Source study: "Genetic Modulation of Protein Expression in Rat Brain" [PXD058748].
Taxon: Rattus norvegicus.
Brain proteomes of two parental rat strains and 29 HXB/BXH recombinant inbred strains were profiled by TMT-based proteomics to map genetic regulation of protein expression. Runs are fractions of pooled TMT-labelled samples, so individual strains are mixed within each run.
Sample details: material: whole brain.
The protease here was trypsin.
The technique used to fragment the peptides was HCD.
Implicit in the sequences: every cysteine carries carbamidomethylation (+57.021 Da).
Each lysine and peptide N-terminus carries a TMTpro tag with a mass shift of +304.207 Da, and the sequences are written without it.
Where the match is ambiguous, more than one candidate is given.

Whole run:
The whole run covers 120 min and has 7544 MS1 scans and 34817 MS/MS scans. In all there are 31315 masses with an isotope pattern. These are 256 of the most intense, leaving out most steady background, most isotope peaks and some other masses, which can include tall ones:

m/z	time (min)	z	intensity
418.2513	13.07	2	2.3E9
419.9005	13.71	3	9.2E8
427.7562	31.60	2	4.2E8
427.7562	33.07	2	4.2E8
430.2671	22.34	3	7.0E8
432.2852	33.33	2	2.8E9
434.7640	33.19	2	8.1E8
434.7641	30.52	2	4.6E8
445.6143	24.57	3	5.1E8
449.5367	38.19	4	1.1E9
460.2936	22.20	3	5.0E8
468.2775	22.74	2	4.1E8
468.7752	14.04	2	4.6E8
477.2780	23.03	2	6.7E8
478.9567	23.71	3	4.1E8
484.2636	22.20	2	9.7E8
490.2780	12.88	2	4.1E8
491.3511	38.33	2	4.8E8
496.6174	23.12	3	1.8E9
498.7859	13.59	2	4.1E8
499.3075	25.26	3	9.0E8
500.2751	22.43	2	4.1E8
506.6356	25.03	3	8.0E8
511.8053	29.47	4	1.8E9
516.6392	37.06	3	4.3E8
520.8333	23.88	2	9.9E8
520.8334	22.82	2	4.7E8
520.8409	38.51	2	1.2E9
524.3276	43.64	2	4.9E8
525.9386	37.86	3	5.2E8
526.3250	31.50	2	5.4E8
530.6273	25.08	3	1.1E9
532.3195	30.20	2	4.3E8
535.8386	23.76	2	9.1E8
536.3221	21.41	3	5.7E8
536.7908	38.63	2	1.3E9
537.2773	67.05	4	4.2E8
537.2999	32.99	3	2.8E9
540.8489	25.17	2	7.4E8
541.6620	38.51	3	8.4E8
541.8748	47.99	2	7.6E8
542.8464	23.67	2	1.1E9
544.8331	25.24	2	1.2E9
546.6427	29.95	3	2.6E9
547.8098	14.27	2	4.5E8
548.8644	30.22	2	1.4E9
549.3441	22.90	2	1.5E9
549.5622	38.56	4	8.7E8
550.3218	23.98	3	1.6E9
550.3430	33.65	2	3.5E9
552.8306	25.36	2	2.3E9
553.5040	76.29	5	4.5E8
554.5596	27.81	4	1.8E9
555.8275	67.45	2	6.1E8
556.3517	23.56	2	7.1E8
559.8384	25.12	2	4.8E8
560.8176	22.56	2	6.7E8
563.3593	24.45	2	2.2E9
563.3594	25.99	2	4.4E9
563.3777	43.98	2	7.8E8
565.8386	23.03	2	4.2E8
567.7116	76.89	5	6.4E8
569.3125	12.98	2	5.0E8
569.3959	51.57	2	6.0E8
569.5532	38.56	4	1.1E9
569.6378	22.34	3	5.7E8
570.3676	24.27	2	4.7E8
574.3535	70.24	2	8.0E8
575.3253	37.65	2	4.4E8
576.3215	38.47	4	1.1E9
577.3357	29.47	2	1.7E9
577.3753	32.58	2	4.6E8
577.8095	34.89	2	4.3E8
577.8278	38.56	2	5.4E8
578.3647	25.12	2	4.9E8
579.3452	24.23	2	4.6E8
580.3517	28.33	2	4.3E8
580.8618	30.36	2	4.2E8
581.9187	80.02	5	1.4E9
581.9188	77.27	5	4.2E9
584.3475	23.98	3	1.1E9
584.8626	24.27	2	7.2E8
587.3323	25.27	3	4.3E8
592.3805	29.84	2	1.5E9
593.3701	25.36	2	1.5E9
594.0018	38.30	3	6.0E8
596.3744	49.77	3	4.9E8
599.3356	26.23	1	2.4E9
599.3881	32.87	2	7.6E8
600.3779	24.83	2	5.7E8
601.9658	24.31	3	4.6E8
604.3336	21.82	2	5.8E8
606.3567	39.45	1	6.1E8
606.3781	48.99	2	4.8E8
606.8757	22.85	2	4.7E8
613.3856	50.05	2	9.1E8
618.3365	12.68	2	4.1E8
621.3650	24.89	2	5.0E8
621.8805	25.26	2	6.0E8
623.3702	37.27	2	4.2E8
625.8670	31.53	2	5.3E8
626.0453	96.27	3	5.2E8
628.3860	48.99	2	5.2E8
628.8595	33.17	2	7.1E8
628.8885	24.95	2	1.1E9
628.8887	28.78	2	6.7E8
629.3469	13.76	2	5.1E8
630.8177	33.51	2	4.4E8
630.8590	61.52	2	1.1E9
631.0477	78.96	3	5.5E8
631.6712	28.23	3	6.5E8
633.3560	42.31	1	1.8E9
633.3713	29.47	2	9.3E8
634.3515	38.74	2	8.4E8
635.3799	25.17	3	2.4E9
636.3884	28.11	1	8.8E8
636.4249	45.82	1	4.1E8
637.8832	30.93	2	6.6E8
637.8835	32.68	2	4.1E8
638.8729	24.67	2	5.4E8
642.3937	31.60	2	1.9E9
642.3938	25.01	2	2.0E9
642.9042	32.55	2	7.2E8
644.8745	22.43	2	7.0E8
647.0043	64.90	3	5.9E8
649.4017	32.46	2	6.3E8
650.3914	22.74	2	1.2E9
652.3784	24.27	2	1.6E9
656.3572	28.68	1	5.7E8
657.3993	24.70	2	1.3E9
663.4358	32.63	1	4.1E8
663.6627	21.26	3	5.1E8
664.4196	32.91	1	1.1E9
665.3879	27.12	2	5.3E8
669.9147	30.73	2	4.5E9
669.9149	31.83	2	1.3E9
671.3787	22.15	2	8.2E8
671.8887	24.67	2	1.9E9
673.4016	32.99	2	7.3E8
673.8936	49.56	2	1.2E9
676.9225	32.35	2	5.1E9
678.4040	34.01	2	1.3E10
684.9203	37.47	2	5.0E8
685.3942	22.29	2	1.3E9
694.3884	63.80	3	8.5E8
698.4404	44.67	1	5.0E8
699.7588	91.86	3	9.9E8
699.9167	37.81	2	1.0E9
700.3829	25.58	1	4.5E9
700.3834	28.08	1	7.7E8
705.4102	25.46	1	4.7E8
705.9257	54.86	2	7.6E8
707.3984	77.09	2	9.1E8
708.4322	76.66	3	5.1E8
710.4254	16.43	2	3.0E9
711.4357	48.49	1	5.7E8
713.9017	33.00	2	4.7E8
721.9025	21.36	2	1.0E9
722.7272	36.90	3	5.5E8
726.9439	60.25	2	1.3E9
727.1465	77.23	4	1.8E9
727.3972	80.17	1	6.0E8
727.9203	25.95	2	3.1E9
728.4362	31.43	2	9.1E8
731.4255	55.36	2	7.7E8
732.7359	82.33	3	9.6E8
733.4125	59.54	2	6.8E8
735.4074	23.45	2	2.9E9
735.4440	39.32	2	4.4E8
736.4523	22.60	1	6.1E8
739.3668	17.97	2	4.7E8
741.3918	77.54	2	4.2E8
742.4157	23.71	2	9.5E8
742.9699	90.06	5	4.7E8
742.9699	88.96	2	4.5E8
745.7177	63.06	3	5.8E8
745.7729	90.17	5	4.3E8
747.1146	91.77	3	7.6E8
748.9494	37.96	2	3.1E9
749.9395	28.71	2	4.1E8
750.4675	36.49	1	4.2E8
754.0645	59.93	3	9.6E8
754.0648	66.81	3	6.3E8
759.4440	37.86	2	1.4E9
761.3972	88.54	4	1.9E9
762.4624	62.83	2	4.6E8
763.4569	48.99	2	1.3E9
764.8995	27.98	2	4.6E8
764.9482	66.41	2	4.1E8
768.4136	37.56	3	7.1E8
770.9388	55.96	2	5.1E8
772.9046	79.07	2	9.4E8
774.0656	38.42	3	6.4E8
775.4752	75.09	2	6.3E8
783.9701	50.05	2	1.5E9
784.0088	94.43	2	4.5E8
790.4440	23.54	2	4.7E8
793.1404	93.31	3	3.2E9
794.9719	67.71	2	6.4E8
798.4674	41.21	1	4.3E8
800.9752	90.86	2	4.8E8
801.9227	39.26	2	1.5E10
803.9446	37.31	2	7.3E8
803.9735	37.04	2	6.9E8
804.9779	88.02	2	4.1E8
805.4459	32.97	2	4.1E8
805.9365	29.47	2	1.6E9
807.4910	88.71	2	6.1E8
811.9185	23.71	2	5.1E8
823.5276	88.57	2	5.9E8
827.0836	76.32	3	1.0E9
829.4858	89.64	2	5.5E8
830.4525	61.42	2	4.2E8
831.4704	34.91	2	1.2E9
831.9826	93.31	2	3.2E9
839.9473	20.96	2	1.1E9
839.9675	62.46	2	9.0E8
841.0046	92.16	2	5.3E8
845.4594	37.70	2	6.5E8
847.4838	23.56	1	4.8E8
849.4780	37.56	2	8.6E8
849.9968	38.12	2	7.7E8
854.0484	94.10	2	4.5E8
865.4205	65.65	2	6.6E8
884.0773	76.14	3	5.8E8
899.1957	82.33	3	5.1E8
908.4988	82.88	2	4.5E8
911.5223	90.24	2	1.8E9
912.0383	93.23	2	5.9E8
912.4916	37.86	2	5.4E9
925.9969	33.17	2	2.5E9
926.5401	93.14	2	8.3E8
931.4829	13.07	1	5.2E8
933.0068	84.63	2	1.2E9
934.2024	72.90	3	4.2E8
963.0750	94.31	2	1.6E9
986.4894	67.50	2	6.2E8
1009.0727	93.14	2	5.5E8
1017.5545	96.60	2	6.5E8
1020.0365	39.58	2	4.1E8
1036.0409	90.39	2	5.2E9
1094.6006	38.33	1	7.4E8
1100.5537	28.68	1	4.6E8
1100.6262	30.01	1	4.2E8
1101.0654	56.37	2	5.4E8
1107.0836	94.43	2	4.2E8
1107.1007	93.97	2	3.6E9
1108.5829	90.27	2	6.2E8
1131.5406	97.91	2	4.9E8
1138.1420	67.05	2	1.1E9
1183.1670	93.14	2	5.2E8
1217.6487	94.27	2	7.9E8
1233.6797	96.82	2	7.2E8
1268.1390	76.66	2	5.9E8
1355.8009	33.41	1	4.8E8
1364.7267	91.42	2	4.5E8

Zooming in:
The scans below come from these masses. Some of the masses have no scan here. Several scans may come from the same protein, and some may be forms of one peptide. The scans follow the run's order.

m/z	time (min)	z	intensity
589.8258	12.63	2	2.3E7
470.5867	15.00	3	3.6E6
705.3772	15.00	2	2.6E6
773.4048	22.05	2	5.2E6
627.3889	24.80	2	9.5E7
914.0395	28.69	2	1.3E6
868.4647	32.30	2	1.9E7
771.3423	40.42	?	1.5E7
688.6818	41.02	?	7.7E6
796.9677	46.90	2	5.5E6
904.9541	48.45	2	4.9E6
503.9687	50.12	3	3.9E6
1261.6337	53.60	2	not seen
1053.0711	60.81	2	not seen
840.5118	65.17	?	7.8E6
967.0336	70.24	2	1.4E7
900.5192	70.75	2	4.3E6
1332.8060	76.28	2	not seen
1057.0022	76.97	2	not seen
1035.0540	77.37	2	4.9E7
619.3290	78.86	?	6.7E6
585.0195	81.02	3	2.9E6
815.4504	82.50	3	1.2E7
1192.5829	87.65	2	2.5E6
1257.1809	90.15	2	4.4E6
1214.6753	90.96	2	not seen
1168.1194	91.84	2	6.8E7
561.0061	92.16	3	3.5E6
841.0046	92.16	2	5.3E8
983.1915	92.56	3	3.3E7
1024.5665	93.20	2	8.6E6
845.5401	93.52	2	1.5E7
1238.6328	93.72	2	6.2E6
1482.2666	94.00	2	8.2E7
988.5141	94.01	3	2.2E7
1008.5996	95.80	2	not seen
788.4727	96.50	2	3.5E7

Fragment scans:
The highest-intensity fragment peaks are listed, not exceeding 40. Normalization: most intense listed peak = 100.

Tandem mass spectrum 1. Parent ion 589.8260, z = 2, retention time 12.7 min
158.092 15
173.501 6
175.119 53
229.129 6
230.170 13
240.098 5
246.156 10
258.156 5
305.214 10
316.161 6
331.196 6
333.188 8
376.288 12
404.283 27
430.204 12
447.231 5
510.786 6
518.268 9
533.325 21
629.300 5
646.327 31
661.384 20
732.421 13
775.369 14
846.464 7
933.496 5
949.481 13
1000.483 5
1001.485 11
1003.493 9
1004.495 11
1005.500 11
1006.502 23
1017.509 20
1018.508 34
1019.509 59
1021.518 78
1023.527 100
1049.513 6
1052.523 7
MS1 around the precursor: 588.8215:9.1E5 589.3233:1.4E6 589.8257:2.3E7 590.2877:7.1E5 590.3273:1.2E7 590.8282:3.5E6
Assignments: y_1-NH3 at 158.092 | y_1 at 175.119 | y_2-NH3 at 229.129 | y_2 at 246.156 | cleaved tag at 305.214 | y_3-NH3 at 316.161 | y_3 at 333.188 | a_1 at 376.288 | b_1 at 404.283 | y_4-NH3 at 430.204 | y_4 at 447.231 | y_5 at 518.268 | b_2 at 533.325 | y_6-NH3 at 629.300 | y_6 at 646.327 | b_3 at 661.384 | b_4 at 732.421 | y_7 at 775.369 | b_5 at 846.464 | b_6 at 933.496
Best match: VEQANSAR
ID confidence: confident, 99%

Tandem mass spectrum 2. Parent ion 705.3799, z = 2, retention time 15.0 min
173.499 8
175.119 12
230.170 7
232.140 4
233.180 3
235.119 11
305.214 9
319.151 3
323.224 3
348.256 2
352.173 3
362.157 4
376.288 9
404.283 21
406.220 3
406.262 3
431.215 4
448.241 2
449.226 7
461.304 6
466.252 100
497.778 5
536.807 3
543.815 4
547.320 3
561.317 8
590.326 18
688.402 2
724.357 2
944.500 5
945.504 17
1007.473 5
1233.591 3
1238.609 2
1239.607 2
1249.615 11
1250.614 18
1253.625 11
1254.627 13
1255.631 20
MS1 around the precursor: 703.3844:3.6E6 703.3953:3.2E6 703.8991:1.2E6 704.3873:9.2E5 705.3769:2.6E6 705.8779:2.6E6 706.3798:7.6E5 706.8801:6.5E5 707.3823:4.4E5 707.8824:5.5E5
Assignments: y_1 at 175.119 | y_2 at 232.140 | internal-PH at 235.119 | cleaved tag at 305.214 | y_3-NH3 at 352.173 | a_1 at 376.288 | b_1 at 404.283 | y_4-H2O at 448.241 | y_4-NH3 at 449.226 | b_2 at 461.304 | y_4 at 466.252 | b_7 at 944.500
Best match: VGPEAADPHGR
ID confidence: probable, 90%

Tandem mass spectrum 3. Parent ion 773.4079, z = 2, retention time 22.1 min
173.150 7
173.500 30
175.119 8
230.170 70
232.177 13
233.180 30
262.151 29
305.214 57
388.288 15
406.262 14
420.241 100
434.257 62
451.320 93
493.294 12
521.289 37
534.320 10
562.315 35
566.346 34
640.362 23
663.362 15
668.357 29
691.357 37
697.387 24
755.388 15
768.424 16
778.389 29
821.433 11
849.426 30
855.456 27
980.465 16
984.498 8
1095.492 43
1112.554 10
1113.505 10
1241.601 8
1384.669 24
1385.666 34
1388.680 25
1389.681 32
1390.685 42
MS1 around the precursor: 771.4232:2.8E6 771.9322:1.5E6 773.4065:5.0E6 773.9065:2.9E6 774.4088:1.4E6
Assignments: cleaved tag at 305.214 | a_1 at 406.262 | b_1 at 434.257 | y_1 at 451.320 | a_2 at 534.320 | b_2 at 562.315 | y_2 at 566.346 | a_3 at 663.362 | b_3 at 691.357 | y_3 at 697.387 | y_4 at 768.424 | b_4 at 778.389 | a_5 at 821.433 | b_5 at 849.426 | y_5 at 855.456 | b_6 at 980.465 | y_6 at 984.498 | b_7 at 1095.492 | y_7 at 1112.554
Best match: EQESAMDK
ID confidence: confident, 99%

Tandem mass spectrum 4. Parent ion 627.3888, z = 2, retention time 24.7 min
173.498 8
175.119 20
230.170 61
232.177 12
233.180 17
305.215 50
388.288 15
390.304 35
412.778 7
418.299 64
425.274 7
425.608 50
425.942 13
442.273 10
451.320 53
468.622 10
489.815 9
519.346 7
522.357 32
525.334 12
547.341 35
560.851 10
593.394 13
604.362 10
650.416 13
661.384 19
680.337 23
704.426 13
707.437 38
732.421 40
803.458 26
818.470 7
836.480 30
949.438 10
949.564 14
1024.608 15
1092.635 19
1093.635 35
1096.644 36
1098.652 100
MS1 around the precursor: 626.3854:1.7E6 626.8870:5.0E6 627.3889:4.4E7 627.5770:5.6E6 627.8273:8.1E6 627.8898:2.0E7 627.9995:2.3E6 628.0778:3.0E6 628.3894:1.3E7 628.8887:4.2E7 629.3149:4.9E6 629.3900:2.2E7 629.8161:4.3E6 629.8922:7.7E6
Assignments: cleaved tag at 305.215 | a_1 at 390.304 | b_1 at 418.299 | y_1 at 451.320 | a_2 at 519.346 | y_2 at 522.357 | b_2 at 547.341 | y_3 at 593.394 | b_3 at 604.362 | y_4 at 650.416 | b_4 at 661.384 | a_5 at 704.426 | y_5 at 707.437 | b_5 at 732.421 | b_6 at 803.458 | y_6-H2O at 818.470 | y_6 at 836.480
Best match: LEGGAAK
ID confidence: probable, 90%

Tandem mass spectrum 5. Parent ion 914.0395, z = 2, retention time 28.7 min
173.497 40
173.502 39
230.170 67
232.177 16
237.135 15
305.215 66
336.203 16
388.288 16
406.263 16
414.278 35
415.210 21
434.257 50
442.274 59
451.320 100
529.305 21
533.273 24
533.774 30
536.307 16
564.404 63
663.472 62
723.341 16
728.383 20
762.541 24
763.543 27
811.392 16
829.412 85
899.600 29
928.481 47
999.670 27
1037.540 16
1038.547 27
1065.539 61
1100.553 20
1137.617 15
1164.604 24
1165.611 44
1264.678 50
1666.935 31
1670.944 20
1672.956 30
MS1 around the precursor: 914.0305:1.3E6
Assignments: internal-VH at 237.135 | cleaved tag at 305.215 | internal-VHV at 336.203 | a_1 at 414.278 | b_5^2+ at 415.210 | b_1 at 442.274 | y_1 at 451.320 | b_2 at 529.305 | b_7^2+ at 533.273 | b_7^2+ iso1 at 533.774 | y_2 at 564.404 | y_3 at 663.472 | y_4 at 762.541 | b_5 at 829.412 | y_5 at 899.600 | b_6 at 928.481 | a_7 at 1037.540 | b_7 at 1065.539 | b_8 at 1164.604
Best match: HSGQDVHVVLK
ID confidence: confident, 99%

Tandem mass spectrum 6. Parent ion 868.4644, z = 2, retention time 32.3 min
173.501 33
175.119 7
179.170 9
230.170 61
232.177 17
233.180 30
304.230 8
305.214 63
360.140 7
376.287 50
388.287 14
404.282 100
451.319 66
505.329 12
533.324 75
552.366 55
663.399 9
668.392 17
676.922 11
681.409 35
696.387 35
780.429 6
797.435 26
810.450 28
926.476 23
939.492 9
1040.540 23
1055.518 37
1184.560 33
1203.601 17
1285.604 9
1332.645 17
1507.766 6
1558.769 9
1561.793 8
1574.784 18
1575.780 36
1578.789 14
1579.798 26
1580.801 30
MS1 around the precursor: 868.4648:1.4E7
Assignments: cleaved tag at 305.214 | internal-TEE at 360.140 | a_1 at 376.287 | b_1 at 404.282 | y_1 at 451.319 | a_2 at 505.329 | b_2 at 533.324 | y_2 at 552.366 | y_3-H2O at 663.399 | a_3 at 668.392 | y_3 at 681.409 | b_3 at 696.387 | b_4 at 797.435 | y_4 at 810.450 | b_5 at 926.476 | y_5 at 939.492 | y_6 at 1040.540 | b_6 at 1055.518 | b_7 at 1184.560 | y_7 at 1203.601 | b_8 at 1285.604 | y_8 at 1332.645
Best match: VEYTEEETK
ID confidence: confident, 99%

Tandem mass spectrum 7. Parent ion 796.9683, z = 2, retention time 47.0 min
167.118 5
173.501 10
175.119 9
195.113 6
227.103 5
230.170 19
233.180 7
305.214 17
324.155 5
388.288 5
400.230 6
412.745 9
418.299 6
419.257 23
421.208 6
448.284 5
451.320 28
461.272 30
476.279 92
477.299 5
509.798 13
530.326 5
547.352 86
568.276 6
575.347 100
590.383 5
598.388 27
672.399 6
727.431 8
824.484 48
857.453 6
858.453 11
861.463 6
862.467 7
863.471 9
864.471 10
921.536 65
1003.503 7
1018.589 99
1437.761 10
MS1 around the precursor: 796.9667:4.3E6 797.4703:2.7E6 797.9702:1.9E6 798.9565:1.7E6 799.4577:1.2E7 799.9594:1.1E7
Assignments: internal-PP-CO at 167.118 | internal-PP at 195.113 | internal-PE at 227.103 | cleaved tag at 305.214 | internal-PPE at 324.155 | y_4^2+ at 412.745 | b_1 at 419.257 | internal-PPPE at 421.208 | a_2 at 448.284 | y_1 at 451.320 | y_5^2+ at 461.272 | b_2 at 476.279 | y_6^2+ at 509.798 | a_3 at 547.352 | internal-PPPEF at 568.276 | b_3 at 575.347 | y_2 at 598.388 | b_4 at 672.399 | y_3 at 727.431 | y_4 at 824.484 | y_5 at 921.536 | y_6 at 1018.589
Best match: NGVPPPEFK
ID confidence: confident, 99%

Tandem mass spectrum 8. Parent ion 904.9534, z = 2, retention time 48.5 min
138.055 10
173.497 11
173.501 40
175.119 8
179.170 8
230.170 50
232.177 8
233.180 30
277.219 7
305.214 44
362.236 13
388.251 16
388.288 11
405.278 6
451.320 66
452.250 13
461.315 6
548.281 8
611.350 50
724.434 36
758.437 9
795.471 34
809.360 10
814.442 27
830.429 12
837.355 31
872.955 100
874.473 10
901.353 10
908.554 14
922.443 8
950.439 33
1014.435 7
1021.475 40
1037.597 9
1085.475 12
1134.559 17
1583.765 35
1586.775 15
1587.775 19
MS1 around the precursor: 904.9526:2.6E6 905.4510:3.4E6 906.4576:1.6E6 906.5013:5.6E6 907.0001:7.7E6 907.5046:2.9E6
Assignments: cleaved tag at 305.214 | y_1 at 451.320 | b_1 at 452.250 | b_2-CH4SO at 548.281 | y_2 at 611.350 | y_3 at 724.434 | y_4 at 795.471 | b_4-CH4SO at 837.355 | p-CH4SO^2+ at 872.955 | b_4 at 901.353 | y_5 at 908.554 | b_5-CH4SO at 950.439 | b_5 at 1014.435 | b_6-CH4SO at 1021.475 | y_6 at 1037.597 | b_6 at 1085.475 | b_7-CH4SO at 1134.559
Best match: M(+15.99)CCELALCK
ID confidence: confident, 99%

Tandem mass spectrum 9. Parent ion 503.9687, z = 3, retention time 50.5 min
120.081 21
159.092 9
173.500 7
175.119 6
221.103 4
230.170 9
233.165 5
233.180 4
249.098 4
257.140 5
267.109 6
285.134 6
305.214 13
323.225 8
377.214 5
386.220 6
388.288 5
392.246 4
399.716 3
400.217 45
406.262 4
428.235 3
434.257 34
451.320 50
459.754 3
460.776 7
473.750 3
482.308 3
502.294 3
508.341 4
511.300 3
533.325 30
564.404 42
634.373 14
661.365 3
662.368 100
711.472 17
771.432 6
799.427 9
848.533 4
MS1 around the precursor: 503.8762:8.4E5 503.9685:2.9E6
Assignments: F immonium at 120.081 | internal-EH-H2O at 249.098 | internal-HF-CO at 257.140 | internal-EH at 267.109 | internal-HF at 285.134 | cleaved tag at 305.214 | b_4^2+ at 400.217 | a_1 at 406.262 | b_1 at 434.257 | y_1 at 451.320 | b_5^2+ at 473.750 | b_2 at 533.325 | y_2 at 564.404 | a_3 at 634.373 | b_3 at 662.368 | y_3 at 711.472 | a_4 at 771.432 | b_4 at 799.427 | y_4 at 848.533
Best match: EVEHFLK
ID confidence: confident, 99%

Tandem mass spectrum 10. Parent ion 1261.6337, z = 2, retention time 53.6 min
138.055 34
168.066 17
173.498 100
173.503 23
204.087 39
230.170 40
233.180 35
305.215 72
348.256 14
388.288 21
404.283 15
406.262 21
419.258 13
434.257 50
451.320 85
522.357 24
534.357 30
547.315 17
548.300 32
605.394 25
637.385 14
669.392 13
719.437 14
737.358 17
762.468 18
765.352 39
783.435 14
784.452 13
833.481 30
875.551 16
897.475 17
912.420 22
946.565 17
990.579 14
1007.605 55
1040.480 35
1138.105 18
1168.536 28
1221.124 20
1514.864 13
Assignments: cleaved tag at 305.215 | a_1 at 406.262 | b_1 at 434.257 | y_1 at 451.320 | y_2-CH4SO at 534.357 | b_2 at 548.300 | y_3-CH4SO at 605.394 | y_3 at 669.392 | y_4-CH4SO at 719.437 | a_4 at 737.358 | b_4 at 765.352 | y_4 at 783.435 | y_5-CH4SO at 833.481 | y_5 at 897.475 | b_5 at 912.420 | y_6-CH4SO at 946.565 | b_6 at 1040.480 | b_7 at 1168.536
Best match: ENGCFQQSGSLLNNAM(+15.99)K
ID confidence: confident, 98%

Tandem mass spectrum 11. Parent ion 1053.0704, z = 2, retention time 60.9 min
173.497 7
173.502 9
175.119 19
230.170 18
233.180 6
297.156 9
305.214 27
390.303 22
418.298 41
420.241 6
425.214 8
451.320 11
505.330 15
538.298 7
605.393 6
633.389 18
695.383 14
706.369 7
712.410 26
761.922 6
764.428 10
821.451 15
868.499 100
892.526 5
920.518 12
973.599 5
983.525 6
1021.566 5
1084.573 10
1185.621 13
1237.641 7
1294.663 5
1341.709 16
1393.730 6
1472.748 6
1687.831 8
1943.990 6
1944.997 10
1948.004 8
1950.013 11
Assignments: y_1 at 175.119 | internal-PAQ at 297.156 | cleaved tag at 305.214 | a_1 at 390.303 | b_1 at 418.298 | internal-PAQQ at 425.214 | b_2 at 505.330 | internal-PAQQL at 538.298 | a_3 at 605.393 | b_3 at 633.389 | y_6-NH3 at 695.383 | y_6 at 712.410 | b_4 at 764.428 | b_5 at 821.451 | y_8 at 868.499 | a_6 at 892.526 | b_6 at 920.518 | y_9 at 983.525 | b_7 at 1021.566 | y_10 at 1084.573 | y_11 at 1185.621 | b_9 at 1237.641 | b_10 at 1294.663 | y_13 at 1341.709 | b_11 at 1393.730 | y_14 at 1472.748 | y_16 at 1687.831
Best match: LSQMGVTTDGVPAQQLR
ID confidence: confident, 99%

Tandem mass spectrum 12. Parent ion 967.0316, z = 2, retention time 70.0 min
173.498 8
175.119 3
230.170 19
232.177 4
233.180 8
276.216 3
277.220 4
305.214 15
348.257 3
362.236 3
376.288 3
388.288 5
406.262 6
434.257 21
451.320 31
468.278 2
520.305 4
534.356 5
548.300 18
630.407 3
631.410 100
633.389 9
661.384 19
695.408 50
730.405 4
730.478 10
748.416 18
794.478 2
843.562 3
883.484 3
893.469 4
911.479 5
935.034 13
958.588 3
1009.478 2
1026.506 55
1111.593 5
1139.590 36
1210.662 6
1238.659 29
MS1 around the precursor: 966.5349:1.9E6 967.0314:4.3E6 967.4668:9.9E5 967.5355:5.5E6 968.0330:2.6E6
Assignments: cleaved tag at 305.214 | a_1 at 406.262 | b_1 at 434.257 | y_1 at 451.320 | a_2 at 520.305 | y_2-CH4SO at 534.356 | b_2 at 548.300 | y_3-CH4SO at 631.410 | a_3 at 633.389 | b_3 at 661.384 | y_3 at 695.408 | b_4-H2O at 730.405 | y_4-CH4SO at 730.478 | b_4 at 748.416 | y_4 at 794.478 | y_5-CH4SO at 843.562 | a_5 at 883.484 | b_5-H2O at 893.469 | b_5 at 911.479 | p-CH4SO^2+ at 935.034 | y_6-CH4SO at 958.588 | b_6-NH3 at 1009.478 | b_6 at 1026.506 | a_7 at 1111.593 | b_7 at 1139.590 | a_8 at 1210.662 | b_8 at 1238.659
Best match: ENLSYDLVPM(+15.99)K
ID confidence: confident, 99%

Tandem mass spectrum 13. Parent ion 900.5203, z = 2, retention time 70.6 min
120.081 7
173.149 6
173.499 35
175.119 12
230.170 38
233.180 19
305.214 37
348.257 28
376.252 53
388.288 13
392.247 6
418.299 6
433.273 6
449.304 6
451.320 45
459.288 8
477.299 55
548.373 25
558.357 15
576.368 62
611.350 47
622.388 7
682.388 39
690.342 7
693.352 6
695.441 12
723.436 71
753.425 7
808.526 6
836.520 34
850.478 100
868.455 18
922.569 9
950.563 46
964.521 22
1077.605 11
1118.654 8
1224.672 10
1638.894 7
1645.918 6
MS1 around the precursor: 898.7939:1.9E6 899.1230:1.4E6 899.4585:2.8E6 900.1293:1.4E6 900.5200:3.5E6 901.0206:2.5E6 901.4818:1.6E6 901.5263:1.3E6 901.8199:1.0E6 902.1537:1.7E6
Assignments: F immonium at 120.081 | cleaved tag at 305.214 | a_1 at 348.257 | b_1 at 376.252 | a_2 at 449.304 | y_1 at 451.320 | b_2-H2O at 459.288 | b_2 at 477.299 | a_3 at 548.373 | b_3-H2O at 558.357 | b_3 at 576.368 | y_2 at 611.350 | y_3 at 682.388 | a_4 at 695.441 | b_4 at 723.436 | y_4 at 753.425 | a_5 at 808.526 | b_5 at 836.520 | y_5 at 850.478 | a_6 at 922.569 | b_6 at 950.563 | y_6 at 964.521 | y_7 at 1077.605 | b_8 at 1118.654 | y_8 at 1224.672
Best match: ATVFLNPAACK
ID confidence: confident, 99%

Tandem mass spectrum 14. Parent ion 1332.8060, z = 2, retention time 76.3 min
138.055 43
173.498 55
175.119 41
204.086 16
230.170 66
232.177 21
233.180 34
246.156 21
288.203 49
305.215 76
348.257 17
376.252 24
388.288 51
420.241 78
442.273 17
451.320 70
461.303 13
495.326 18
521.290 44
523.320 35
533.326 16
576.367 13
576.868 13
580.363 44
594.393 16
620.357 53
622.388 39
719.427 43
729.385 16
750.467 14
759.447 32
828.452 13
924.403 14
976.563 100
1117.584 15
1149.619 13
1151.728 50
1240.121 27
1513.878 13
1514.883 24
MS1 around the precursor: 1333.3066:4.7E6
Assignments: cleaved tag at 305.215 | b_1 at 420.241 | y_1 at 451.320 | b_2 at 521.290 | y_2 at 580.363 | b_3 at 620.357 | b_4 at 719.427 | y_4 at 750.467 | y_6 at 976.563 | b_5 at 1151.728 | y_11 at 1513.878 | y_11 iso1 at 1514.883
Best match: DTVVKPVIVEPEGIEK
ID confidence: confident, 99%

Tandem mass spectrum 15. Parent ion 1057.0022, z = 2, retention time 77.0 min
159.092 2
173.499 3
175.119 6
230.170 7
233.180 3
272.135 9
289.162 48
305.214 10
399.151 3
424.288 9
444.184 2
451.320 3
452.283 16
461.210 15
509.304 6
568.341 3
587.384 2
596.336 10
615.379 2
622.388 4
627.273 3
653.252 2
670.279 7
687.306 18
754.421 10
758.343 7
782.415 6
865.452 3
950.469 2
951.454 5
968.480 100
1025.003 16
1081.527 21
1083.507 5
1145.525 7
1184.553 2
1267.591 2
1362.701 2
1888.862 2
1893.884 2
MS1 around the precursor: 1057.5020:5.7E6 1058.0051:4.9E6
Assignments: W immonium at 159.092 | y_1 at 175.119 | y_2-NH3 at 272.135 | y_2 at 289.162 | cleaved tag at 305.214 | internal-PEGD at 399.151 | a_1 at 424.288 | y_4-NH3 at 444.184 | b_1 at 452.283 | y_4 at 461.210 | b_2 at 509.304 | a_3 at 568.341 | b_3 at 596.336 | y_6-NH3 at 670.279 | y_6 at 687.306 | a_4 at 754.421 | y_7 at 758.343 | b_4 at 782.415 | b_5-CH4SO at 865.452 | y_9-H2O at 950.469 | y_9-NH3 at 951.454 | y_9 at 968.480 | p-CH4SO^2+ at 1025.003 | b_7-CH4SO at 1081.527 | y_10 at 1083.507 | b_7 at 1145.525 | y_11 at 1184.553 | y_12-CH4SO at 1267.591 | b_10-CH4SO at 1362.701
Best match: FGSWM(+15.99)TDPLAPEGDNR
ID confidence: confident, 99%

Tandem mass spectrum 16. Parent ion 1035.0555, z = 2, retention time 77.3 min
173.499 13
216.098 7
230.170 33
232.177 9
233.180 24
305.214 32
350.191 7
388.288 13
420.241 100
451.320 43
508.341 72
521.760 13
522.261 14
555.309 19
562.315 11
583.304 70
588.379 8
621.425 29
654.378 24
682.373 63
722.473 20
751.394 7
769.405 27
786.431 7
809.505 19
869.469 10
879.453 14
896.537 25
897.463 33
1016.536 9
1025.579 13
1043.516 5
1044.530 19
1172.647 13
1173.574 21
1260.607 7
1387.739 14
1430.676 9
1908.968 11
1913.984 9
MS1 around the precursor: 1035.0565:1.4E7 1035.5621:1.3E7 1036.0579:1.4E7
Assignments: internal-SQ at 216.098 | cleaved tag at 305.214 | b_1 at 420.241 | y_1 at 451.320 | y_2 at 508.341 | a_2 at 555.309 | b_2 at 583.304 | y_3 at 621.425 | a_3 at 654.378 | b_3 at 682.373 | y_4 at 722.473 | b_4-H2O at 751.394 | b_4 at 769.405 | y_5 at 809.505 | a_5 at 869.469 | b_5-H2O at 879.453 | y_6 at 896.537 | b_5 at 897.463 | a_6 at 1016.536 | y_7 at 1025.579 | b_6 at 1044.530 | y_8 at 1172.647 | b_7 at 1173.574 | b_8 at 1260.607 | y_10 at 1387.739 | b_10-H2O at 1430.676
Best match: DYVSQFESSTLGK
ID confidence: confident, 99%

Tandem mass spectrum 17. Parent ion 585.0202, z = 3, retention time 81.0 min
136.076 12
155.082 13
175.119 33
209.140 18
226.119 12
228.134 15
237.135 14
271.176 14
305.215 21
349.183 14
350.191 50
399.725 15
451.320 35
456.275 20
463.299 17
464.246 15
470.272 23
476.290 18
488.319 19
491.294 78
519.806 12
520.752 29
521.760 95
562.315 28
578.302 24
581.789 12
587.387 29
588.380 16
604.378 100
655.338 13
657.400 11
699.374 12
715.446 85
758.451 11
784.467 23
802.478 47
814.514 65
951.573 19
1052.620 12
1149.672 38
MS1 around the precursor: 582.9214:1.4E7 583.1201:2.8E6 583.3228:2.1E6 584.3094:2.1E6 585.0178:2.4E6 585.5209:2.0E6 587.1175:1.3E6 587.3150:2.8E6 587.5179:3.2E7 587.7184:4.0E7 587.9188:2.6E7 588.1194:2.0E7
Assignments: y_1 at 175.119 | internal-HV-CO at 209.140 | internal-VQ at 228.134 | internal-HV at 237.135 | y_2-NH3 at 271.176 | cleaved tag at 305.215 | a_1 at 463.299 | b_5^2+ at 470.272 | y_8^2+ at 476.290 | y_4 at 488.319 | b_1 at 491.294 | b_6^2+ at 519.806 | y_5 at 587.387 | b_2 at 604.378 | y_6 at 715.446 | b_4-H2O at 784.467 | b_4 at 802.478 | y_7 at 814.514 | y_8 at 951.573 | y_9 at 1052.620 | y_10 at 1149.672
Best match: WLPTHVQVTVLR
ID confidence: confident, 99%

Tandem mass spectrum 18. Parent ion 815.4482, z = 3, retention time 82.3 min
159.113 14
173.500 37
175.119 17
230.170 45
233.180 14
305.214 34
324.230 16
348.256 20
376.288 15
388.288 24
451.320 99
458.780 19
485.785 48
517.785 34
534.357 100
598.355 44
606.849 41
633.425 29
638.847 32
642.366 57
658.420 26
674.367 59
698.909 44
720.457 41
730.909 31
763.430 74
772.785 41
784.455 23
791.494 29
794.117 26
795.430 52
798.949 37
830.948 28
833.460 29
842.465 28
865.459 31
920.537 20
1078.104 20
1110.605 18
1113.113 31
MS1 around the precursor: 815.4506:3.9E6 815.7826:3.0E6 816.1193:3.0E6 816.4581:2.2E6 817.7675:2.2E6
Assignments: cleaved tag at 305.214 | y_1 at 451.320 | b_6^2+ at 517.785 | y_2-CH4SO at 534.357 | y_2 at 598.355 | y_3-CH4SO at 633.425 | b_8^2+ at 638.847 | b_3-NH3 at 658.420 | b_9^2+ at 674.367 | y_4-CH4SO at 720.457 | b_10^2+ at 730.909 | y_4 at 784.455 | y_5-CH4SO at 791.494 | p-CH4SO^3+ at 794.117 | b_11^2+ at 795.430 | b_12^2+ at 830.948 | b_13-H2O^2+ at 865.459 | y_6-CH4SO at 920.537
Best match: TIRPM(+15.99)DIEAIEASVM(+15.99)K
ID confidence: confident, 99%

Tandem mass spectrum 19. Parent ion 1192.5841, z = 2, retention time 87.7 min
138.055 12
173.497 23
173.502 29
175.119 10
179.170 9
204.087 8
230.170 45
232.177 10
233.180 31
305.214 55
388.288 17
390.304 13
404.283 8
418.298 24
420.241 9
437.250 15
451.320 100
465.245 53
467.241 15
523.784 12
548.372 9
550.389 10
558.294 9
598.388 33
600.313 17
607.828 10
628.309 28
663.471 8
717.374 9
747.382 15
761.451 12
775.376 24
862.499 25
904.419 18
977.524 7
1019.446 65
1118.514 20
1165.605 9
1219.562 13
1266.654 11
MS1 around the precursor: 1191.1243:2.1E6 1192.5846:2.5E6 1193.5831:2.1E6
Assignments: cleaved tag at 305.214 | a_1 at 437.250 | y_1 at 451.320 | b_1 at 465.245 | y_2 at 598.388 | a_2 at 600.313 | b_2 at 628.309 | a_3 at 747.382 | y_3 at 761.451 | b_3 at 775.376 | y_4 at 862.499 | b_4 at 904.419 | y_5 at 977.524 | b_5 at 1019.446 | b_6 at 1118.514 | y_7 at 1165.605 | b_7 at 1219.562 | y_8 at 1266.654
Best match: CYFEDVTSTDTYFK
ID confidence: confident, 99%

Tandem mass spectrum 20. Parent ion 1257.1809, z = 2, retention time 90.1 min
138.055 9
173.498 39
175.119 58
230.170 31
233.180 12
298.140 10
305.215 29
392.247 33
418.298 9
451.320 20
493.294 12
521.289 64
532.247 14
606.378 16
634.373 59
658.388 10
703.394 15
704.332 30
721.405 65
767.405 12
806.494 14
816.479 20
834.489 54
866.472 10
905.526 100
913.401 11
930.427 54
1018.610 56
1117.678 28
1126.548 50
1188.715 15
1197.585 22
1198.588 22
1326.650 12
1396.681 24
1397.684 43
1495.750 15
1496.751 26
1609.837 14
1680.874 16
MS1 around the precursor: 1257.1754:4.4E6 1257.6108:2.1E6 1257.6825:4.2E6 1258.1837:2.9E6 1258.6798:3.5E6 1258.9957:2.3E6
Assignments: y_1 at 175.119 | internal-PEA at 298.140 | cleaved tag at 305.215 | b_1 at 392.247 | a_2 at 493.294 | b_2 at 521.289 | y_6 at 532.247 | a_3 at 606.378 | b_3 at 634.373 | b_4-H2O at 703.394 | y_8 at 704.332 | b_4 at 721.405 | a_5 at 806.494 | b_5-H2O at 816.479 | b_5 at 834.489 | b_6 at 905.526 | y_10-NH3 at 913.401 | y_10 at 930.427 | b_7 at 1018.610 | b_8 at 1117.678 | y_12 at 1126.548 | b_9 at 1188.715 | y_13 at 1197.585 | y_13 iso1 at 1198.588 | y_15 at 1396.681 | y_16 at 1495.750 | y_16 iso1 at 1496.751
Best match: SELSLALVAQAPVPEATGGAGDR
ID confidence: confident, 99%

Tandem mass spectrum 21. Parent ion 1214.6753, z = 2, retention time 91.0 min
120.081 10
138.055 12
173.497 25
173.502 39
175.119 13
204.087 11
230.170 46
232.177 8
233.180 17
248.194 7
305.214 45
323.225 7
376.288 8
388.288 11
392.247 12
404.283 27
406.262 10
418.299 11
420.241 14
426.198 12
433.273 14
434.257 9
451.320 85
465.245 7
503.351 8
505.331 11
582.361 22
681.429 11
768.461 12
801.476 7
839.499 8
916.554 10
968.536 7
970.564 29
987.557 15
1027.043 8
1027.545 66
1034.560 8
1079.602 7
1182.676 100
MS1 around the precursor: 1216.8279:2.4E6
Against scan 18, this peptide measures about 15.99 Da lighter. Shared peaks include that scan's y_1. Shifted by that mass: scan 18's y_2 to 582.361, y_4 to 768.461.
Assignments: cleaved tag at 305.214 | b_1 at 406.262 | y_1 at 451.320 | y_2 at 582.361 | y_3 at 681.429 | y_4 at 768.461 | y_5 at 839.499 | y_6 at 968.536 | b_6-CH4SO at 970.564 | b_6 at 1034.560 | p-CH4SO^2+ at 1182.676
Best match: TIRPM(+15.99)DIEAIEASVMK
ID confidence: confident, 99%

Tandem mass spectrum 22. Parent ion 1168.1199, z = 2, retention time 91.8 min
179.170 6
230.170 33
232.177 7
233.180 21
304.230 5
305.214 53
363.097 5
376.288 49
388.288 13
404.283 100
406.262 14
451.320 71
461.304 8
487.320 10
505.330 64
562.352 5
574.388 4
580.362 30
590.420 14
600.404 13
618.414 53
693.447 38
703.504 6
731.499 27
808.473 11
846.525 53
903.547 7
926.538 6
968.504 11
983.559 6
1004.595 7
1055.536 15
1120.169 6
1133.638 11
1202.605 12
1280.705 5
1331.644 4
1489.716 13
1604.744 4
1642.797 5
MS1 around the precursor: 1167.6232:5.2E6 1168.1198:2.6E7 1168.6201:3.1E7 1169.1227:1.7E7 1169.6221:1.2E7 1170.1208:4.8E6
Assignments: cleaved tag at 305.214 | internal-SCD at 363.097 | a_1 at 376.288 | b_1 at 404.283 | y_1 at 451.320 | b_2-H2O at 487.320 | b_2 at 505.330 | y_2-H2O at 562.352 | y_2 at 580.362 | a_3 at 590.420 | b_3-H2O at 600.404 | b_3 at 618.414 | y_3 at 693.447 | a_4 at 703.504 | b_4 at 731.499 | y_4 at 808.473 | b_5 at 846.525 | b_6 at 903.547 | y_5 at 968.504 | b_7 at 1004.595 | y_6 at 1055.536 | b_8 at 1133.638 | y_7 at 1202.605 | b_9 at 1280.705 | y_8 at 1331.644 | y_10 at 1489.716 | y_11 at 1604.744 | b_12 at 1642.797
Best match: VTLLDGTEFSCDLEK
ID confidence: confident, 99%

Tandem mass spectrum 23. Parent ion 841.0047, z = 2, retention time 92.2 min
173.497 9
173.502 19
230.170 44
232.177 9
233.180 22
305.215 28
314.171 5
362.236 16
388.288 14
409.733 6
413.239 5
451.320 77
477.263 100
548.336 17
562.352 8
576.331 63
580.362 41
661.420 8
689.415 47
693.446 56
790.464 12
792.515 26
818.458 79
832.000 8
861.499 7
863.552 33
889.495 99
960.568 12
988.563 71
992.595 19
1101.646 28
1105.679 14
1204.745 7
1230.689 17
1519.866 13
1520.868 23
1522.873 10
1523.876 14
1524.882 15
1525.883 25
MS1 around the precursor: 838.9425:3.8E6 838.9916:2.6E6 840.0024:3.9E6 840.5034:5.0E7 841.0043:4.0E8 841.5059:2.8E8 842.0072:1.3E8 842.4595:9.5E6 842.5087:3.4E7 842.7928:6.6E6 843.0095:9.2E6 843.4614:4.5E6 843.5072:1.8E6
Assignments: cleaved tag at 305.215 | internal-LEA at 314.171 | b_1 at 362.236 | internal-VLEA at 413.239 | y_1 at 451.320 | b_2 at 477.263 | a_3 at 548.336 | y_2-H2O at 562.352 | b_3 at 576.331 | y_2 at 580.362 | a_4 at 661.420 | b_4 at 689.415 | y_3 at 693.446 | a_5 at 790.464 | y_4 at 792.515 | b_5 at 818.458 | p-H2O^2+ at 832.000 | a_6 at 861.499 | y_5 at 863.552 | b_6 at 889.495 | a_7 at 960.568 | b_7 at 988.563 | y_6 at 992.595 | b_8 at 1101.646 | y_7 at 1105.679 | y_8 at 1204.745 | b_9 at 1230.689
Best match: GDVLEAVLEK
ID confidence: confident, 99%

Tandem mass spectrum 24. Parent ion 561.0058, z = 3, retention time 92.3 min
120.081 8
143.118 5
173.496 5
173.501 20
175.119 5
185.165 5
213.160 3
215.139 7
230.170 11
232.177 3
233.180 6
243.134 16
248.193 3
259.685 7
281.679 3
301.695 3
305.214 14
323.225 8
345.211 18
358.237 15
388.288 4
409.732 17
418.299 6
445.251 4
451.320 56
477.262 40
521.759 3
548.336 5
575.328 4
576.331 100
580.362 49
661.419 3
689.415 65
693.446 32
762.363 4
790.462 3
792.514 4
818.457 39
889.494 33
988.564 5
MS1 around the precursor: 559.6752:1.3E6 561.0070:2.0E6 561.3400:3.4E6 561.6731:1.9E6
The same neutral mass as scan 23, at another charge and at about the same time. Recurring here: scan 23's b_4, b_5, b_6, b_7, y_1, y_2, y_3 and y_4.
Assignments: internal-VL-CO at 185.165 | internal-VL at 213.160 | internal-LE-CO at 215.139 | internal-LE at 243.134 | y_2-H2O^2+ at 281.679 | cleaved tag at 305.214 | y_1 at 451.320 | b_2 at 477.262 | a_3 at 548.336 | b_3 at 576.331 | y_2 at 580.362 | a_4 at 661.419 | b_4 at 689.415 | y_3 at 693.446 | a_5 at 790.462 | y_4 at 792.514 | b_5 at 818.457 | b_6 at 889.494 | b_7 at 988.564
Best match: GDVLEAVLEK
ID confidence: confident, 99%

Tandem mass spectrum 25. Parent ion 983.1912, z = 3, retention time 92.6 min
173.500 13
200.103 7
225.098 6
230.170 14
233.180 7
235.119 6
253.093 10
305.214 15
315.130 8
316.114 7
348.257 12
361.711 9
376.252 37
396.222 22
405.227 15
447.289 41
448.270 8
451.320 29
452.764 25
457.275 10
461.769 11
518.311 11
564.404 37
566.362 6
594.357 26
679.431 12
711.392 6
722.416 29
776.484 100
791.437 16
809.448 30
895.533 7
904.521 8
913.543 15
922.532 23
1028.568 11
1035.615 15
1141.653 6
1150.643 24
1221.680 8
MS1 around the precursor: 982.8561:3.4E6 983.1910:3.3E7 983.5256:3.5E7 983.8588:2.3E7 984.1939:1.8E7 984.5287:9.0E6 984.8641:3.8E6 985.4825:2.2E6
Assignments: internal-AQ at 200.103 | internal-DH-CO at 225.098 | internal-HP at 235.119 | internal-DH at 253.093 | cleaved tag at 305.214 | internal-DAQ at 315.130 | internal-ADE at 316.114 | a_1 at 348.257 | b_1 at 376.252 | b_2 at 447.289 | y_5-H2O^2+ at 448.270 | y_1 at 451.320 | y_5^2+ at 457.275 | y_2 at 564.404 | a_3 at 566.362 | b_3 at 594.357 | y_3 at 679.431 | b_4 at 722.416 | y_4 at 776.484 | b_5-H2O at 791.437 | b_5 at 809.448 | y_5-H2O at 895.533 | b_6-H2O at 904.521 | y_5 at 913.543 | b_6 at 922.532 | y_6 at 1028.568 | b_7 at 1035.615 | y_7 at 1141.653 | b_8 at 1150.643 | b_9 at 1221.680
Best match: AAFQSLLDAQADEAALDHPDLK
ID confidence: confident, 99%

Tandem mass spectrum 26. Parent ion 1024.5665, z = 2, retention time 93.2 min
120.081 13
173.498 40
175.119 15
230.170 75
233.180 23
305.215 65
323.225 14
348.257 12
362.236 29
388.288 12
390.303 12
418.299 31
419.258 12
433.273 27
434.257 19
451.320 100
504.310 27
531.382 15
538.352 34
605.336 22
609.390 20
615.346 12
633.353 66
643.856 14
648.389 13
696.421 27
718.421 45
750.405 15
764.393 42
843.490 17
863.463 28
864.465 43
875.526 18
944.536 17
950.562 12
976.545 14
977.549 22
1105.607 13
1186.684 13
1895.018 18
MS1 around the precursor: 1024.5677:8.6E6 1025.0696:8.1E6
Assignments: F immonium at 120.081 | cleaved tag at 305.215 | b_1 at 362.236 | b_2 at 433.273 | y_1 at 451.320 | b_3 at 504.310 | y_2 at 538.352 | y_3 at 609.390 | b_4-H2O at 615.346 | b_4 at 633.353 | y_4 at 696.421 | b_5 at 764.393 | y_5 at 843.490 | b_6 at 863.463 | y_6 at 944.536 | b_7 at 976.545
Best match: GAAEMVLQTFSASK
ID confidence: confident, 99%

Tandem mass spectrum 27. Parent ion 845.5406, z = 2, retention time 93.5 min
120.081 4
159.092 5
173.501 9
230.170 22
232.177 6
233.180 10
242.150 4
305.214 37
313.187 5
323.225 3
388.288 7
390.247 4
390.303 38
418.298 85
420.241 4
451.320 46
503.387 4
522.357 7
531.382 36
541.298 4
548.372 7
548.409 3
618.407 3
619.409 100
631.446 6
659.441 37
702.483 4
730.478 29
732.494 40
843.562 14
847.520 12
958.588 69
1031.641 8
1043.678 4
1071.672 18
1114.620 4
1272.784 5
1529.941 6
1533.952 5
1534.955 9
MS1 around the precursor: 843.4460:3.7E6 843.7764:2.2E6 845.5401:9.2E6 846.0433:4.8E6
Assignments: internal-LQ at 242.150 | cleaved tag at 305.214 | internal-LQA at 313.187 | a_1 at 390.303 | b_1 at 418.298 | y_1 at 451.320 | a_2 at 503.387 | y_2 at 522.357 | b_2 at 531.382 | y_3 at 619.409 | a_3 at 631.446 | b_3 at 659.441 | a_4 at 702.483 | b_4 at 730.478 | y_4 at 732.494 | b_5 at 843.562 | y_5 at 847.520 | b_6 at 958.588 | y_7 at 1031.641 | a_7 at 1043.678 | b_7 at 1071.672 | y_9 at 1272.784
Best match: ILQALDLPAK
ID confidence: confident, 99%

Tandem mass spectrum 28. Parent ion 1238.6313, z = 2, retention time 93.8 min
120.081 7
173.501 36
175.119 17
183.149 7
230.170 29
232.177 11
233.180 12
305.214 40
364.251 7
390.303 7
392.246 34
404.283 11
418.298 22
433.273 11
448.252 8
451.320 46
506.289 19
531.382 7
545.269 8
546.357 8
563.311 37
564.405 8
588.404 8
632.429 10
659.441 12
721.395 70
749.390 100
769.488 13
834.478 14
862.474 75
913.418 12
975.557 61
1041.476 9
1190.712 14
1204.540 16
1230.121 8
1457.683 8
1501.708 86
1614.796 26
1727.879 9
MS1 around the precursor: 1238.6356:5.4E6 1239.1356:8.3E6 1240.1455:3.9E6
Assignments: y_1 at 175.119 | cleaved tag at 305.214 | a_1 at 364.251 | b_1 at 392.246 | y_4 at 448.252 | b_2 at 506.289 | y_5-NH3 at 545.269 | b_3 at 563.311 | a_4 at 721.395 | b_4 at 749.390 | a_5 at 834.478 | b_5 at 862.474 | y_8 at 913.418 | b_6 at 975.557 | y_9 at 1041.476 | y_10 at 1204.540 | p-NH3^2+ at 1230.121 | y_13 at 1501.708 | y_14 at 1614.796 | y_15 at 1727.879
Best match: SNGWILPTVYQGMYNATTR
ID confidence: confident, 99%

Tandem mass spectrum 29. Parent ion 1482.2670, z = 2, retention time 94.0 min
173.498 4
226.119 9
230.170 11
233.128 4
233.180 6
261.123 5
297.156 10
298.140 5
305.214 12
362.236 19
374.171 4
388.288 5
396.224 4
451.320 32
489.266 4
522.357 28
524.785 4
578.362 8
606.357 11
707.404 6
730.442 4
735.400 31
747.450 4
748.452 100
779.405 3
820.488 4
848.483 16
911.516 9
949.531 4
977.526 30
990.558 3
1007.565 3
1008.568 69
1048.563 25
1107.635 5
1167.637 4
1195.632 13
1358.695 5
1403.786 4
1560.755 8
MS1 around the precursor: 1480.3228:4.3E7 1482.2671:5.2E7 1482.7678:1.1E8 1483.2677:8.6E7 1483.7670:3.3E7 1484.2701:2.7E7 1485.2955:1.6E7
Assignments: internal-PQ at 226.119 | internal-PY-CO at 233.128 | internal-PY at 261.123 | internal-PQA at 297.156 | internal-PEA at 298.140 | cleaved tag at 305.214 | b_1 at 362.236 | internal-PFE at 374.171 | internal-PQAV at 396.224 | y_1 at 451.320 | y_2 at 522.357 | a_3 at 578.362 | b_3 at 606.357 | a_4 at 707.404 | y_4-H2O at 730.442 | b_4 at 735.400 | y_4 at 748.452 | a_5 at 820.488 | b_5 at 848.483 | y_5 at 911.516 | a_6 at 949.531 | b_6 at 977.526 | y_6-H2O at 990.558 | y_6 at 1008.568 | b_7 at 1048.563 | y_7 at 1107.635 | a_8 at 1167.637 | b_8 at 1195.632 | b_9 at 1358.695 | y_10 at 1403.786 | b_11 at 1560.755
Best match: GPFELEAFYSDPQAVPYPEAK
ID confidence: confident, 99%

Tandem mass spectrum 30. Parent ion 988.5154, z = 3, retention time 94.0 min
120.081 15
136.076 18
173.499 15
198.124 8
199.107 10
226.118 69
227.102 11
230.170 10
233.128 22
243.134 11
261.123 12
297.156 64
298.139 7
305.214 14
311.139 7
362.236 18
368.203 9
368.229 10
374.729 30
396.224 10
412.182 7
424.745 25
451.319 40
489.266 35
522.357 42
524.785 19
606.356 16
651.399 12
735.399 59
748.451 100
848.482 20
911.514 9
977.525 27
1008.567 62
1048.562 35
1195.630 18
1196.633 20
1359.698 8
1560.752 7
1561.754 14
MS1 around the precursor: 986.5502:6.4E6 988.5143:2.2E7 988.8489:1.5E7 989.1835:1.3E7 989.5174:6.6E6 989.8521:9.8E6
Same neutral mass as scan 29, at another charge and at about the same time. The peaks in common include scan 29's b_7, b_8, b_11, y_1, y_2, y_4, y_5 and y_6.
Assignments: F immonium at 120.081 | Y immonium at 136.076 | internal-PQ-CO at 198.124 | internal-PE-CO at 199.107 | internal-PQ at 226.118 | internal-PE at 227.102 | internal-PY-CO at 233.128 | internal-EL at 243.134 | internal-PY at 261.123 | internal-PQA at 297.156 | internal-PEA at 298.139 | cleaved tag at 305.214 | internal-FY at 311.139 | b_1 at 362.236 | y_4^2+ at 374.729 | internal-PQAV at 396.224 | internal-DPQA at 412.182 | y_1 at 451.319 | y_2 at 522.357 | b_3 at 606.356 | y_3 at 651.399 | b_4 at 735.399 | y_4 at 748.451 | b_5 at 848.482 | y_5 at 911.514 | b_6 at 977.525 | y_6 at 1008.567 | b_7 at 1048.562 | b_8 at 1195.630 | b_8 iso1 at 1196.633 | b_11 at 1560.752
Best match: GPFELEAFYSDPQAVPYPEAK
ID confidence: confident, 99%

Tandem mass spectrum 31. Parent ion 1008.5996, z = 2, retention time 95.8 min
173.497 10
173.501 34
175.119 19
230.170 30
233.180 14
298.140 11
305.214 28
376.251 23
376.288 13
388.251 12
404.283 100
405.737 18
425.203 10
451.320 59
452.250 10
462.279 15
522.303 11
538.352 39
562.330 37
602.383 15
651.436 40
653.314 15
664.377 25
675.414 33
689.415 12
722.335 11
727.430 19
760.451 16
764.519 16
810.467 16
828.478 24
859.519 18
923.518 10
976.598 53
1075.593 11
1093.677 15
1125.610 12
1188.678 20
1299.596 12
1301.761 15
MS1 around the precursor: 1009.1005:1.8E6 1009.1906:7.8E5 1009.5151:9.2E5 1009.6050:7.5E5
Assignments: cleaved tag at 305.214 | y_1 at 451.320 | b_1 at 452.250 | y_2 at 538.352 | b_3-CH4SO at 602.383 | y_3 at 651.436 | b_4-CH4SO at 689.415 | b_5-CH4SO at 760.451 | y_4 at 764.519 | b_6-CH4SO at 859.519 | b_6 at 923.518 | p-CH4SO^2+ at 976.598 | b_8-CH4SO at 1075.593 | y_7 at 1093.677 | b_9-CH4SO at 1188.678 | b_10-CH4SO at 1301.761
Best match: M(+15.99)TLSAVSELILSK
ID confidence: confident, 99%

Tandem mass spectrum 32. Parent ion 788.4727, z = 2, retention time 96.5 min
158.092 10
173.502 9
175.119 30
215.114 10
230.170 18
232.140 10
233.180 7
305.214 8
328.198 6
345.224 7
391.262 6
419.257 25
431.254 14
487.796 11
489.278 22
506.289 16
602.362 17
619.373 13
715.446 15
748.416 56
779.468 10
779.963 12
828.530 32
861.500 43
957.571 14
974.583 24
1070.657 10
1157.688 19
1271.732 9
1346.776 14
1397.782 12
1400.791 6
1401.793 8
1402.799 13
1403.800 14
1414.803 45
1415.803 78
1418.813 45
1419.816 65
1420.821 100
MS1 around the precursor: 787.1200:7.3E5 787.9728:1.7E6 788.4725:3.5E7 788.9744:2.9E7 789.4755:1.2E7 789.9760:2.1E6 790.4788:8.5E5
Assignments: y_1-NH3 at 158.092 | y_1 at 175.119 | y_2-NH3 at 215.114 | y_2 at 232.140 | cleaved tag at 305.214 | y_3-NH3 at 328.198 | y_3 at 345.224 | a_1 at 391.262 | b_1 at 419.257 | y_5 at 489.278 | b_2 at 506.289 | y_6 at 602.362 | b_3 at 619.373 | y_7 at 715.446 | b_4 at 748.416 | p-H2O^2+ at 779.468 | p-NH3^2+ at 779.963 | y_8 at 828.530 | b_5 at 861.500 | y_9 at 957.571 | b_6 at 974.583 | y_10 at 1070.657 | y_11 at 1157.688
Best match: NSLEILLGSIGR
ID confidence: confident, 99%

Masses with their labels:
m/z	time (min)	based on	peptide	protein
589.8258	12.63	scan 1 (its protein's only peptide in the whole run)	VEQANSAR	Myo6 (rests on one peptide)
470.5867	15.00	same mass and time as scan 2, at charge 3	VGPEAADPHGR	Syt3
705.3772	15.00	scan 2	VGPEAADPHGR	Syt3
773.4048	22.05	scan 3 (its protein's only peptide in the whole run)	EQESAMDK	Gtf3c1 (rests on one peptide)
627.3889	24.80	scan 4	LEGGAAK	Epb41l2
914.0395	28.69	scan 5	HSGQDVHVVLK	Nsfl1c
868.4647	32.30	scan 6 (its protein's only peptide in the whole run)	VEYTEEETK	Tph2 (rests on one peptide)
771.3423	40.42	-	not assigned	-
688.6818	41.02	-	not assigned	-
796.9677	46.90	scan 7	NGVPPPEFK	Kif21a
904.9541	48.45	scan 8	M(+15.99)CCELALCK	Syngap1 (or a close relative)
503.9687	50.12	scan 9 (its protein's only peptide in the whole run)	EVEHFLK	Slc16a3 (rests on one peptide)
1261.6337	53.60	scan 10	ENGCFQQSGSLLNNAM(+15.99)K	A1m
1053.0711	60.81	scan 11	LSQMGVTTDGVPAQQLR	Syngap1 (or a close relative)
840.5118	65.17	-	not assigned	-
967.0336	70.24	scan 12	ENLSYDLVPM(+15.99)K	Hsph1
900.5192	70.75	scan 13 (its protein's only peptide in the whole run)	ATVFLNPAACK	Agk (rests on one peptide)
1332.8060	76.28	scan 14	DTVVKPVIVEPEGIEK	A1m
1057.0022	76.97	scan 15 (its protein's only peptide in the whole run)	FGSWM(+15.99)TDPLAPEGDNR	Olfm1 (rests on one peptide)
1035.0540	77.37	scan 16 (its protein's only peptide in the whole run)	DYVSQFESSTLGK	Apoa1 (rests on one peptide)
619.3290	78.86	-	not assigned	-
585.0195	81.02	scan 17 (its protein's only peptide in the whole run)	WLPTHVQVTVLR	Rab11fip5 (rests on one peptide)
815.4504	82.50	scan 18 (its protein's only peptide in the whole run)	TIRPM(+15.99)DIEAIEASVM(+15.99)K	Pdhb (rests on one peptide)
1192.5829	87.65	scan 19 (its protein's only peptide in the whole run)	CYFEDVTSTDTYFK	Sv2b (rests on one peptide)
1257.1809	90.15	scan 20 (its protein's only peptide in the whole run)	SELSLALVAQAPVPEATGGAGDR	Ripor1 (rests on one peptide)
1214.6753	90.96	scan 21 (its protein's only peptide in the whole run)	TIRPM(+15.99)DIEAIEASVMK	Pdhb (rests on one peptide)
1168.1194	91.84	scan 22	VTLLDGTEFSCDLEK	Epb41l2
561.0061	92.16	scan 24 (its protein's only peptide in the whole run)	GDVLEAVLEK	Rtn3 (rests on one peptide)
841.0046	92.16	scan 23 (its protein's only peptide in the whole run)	GDVLEAVLEK	Rtn3 (rests on one peptide)
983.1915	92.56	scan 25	AAFQSLLDAQADEAALDHPDLK	Commd3
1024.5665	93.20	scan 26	GAAEMVLQTFSASK	Ryr2
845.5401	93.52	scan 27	ILQALDLPAK	Syt3
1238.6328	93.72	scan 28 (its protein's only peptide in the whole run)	SNGWILPTVYQGMYNATTR	Akr7a2 (rests on one peptide)
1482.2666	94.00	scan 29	GPFELEAFYSDPQAVPYPEAK	Hsph1
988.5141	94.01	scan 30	GPFELEAFYSDPQAVPYPEAK	Hsph1
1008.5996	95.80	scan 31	M(+15.99)TLSAVSELILSK	Cadps2
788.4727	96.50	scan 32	NSLEILLGSIGR	Commd3

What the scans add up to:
- Scans 2 and 27: 2 peptides of Synaptotagmin-3 (Syt3, P40748). These scans cover residues 318-327 and 535-545 of its 588 residues.
- Scans 4 and 22: 2 peptides of Erythrocyte membrane protein band 4.1-like 2 (Epb41l2, A0A0G2K162). These scans cover residues 180-186 and 217-231 of its 1048 residues.
- Scans 8 and 11: 2 peptides of Isoform 5 of Ras/Rap GTPase-activating protein SynGAP (Syngap1, Q9QUH6-5). These scans cover residues 428-436 and 789-805 of its 1166 residues. Each could also come from a close relative.
- Scans 10 and 14: 2 peptides of Alpha-1-macroglobulin (A1m, Q63041). These scans cover residues 911-926 and 1091-1107 of its 1500 residues.
- Scans 12, 29 and 30: 2 peptides of Heat shock protein 105 kDa (Hsph1, Q66HA8). These scans cover residues 85-95 and 438-458 of its 858 residues.
- Scans 25 and 32: 2 peptides of COMM domain-containing protein 3 (Commd3, Q6P9U3). These scans cover residues 31-52 and 109-120 of its 195 residues.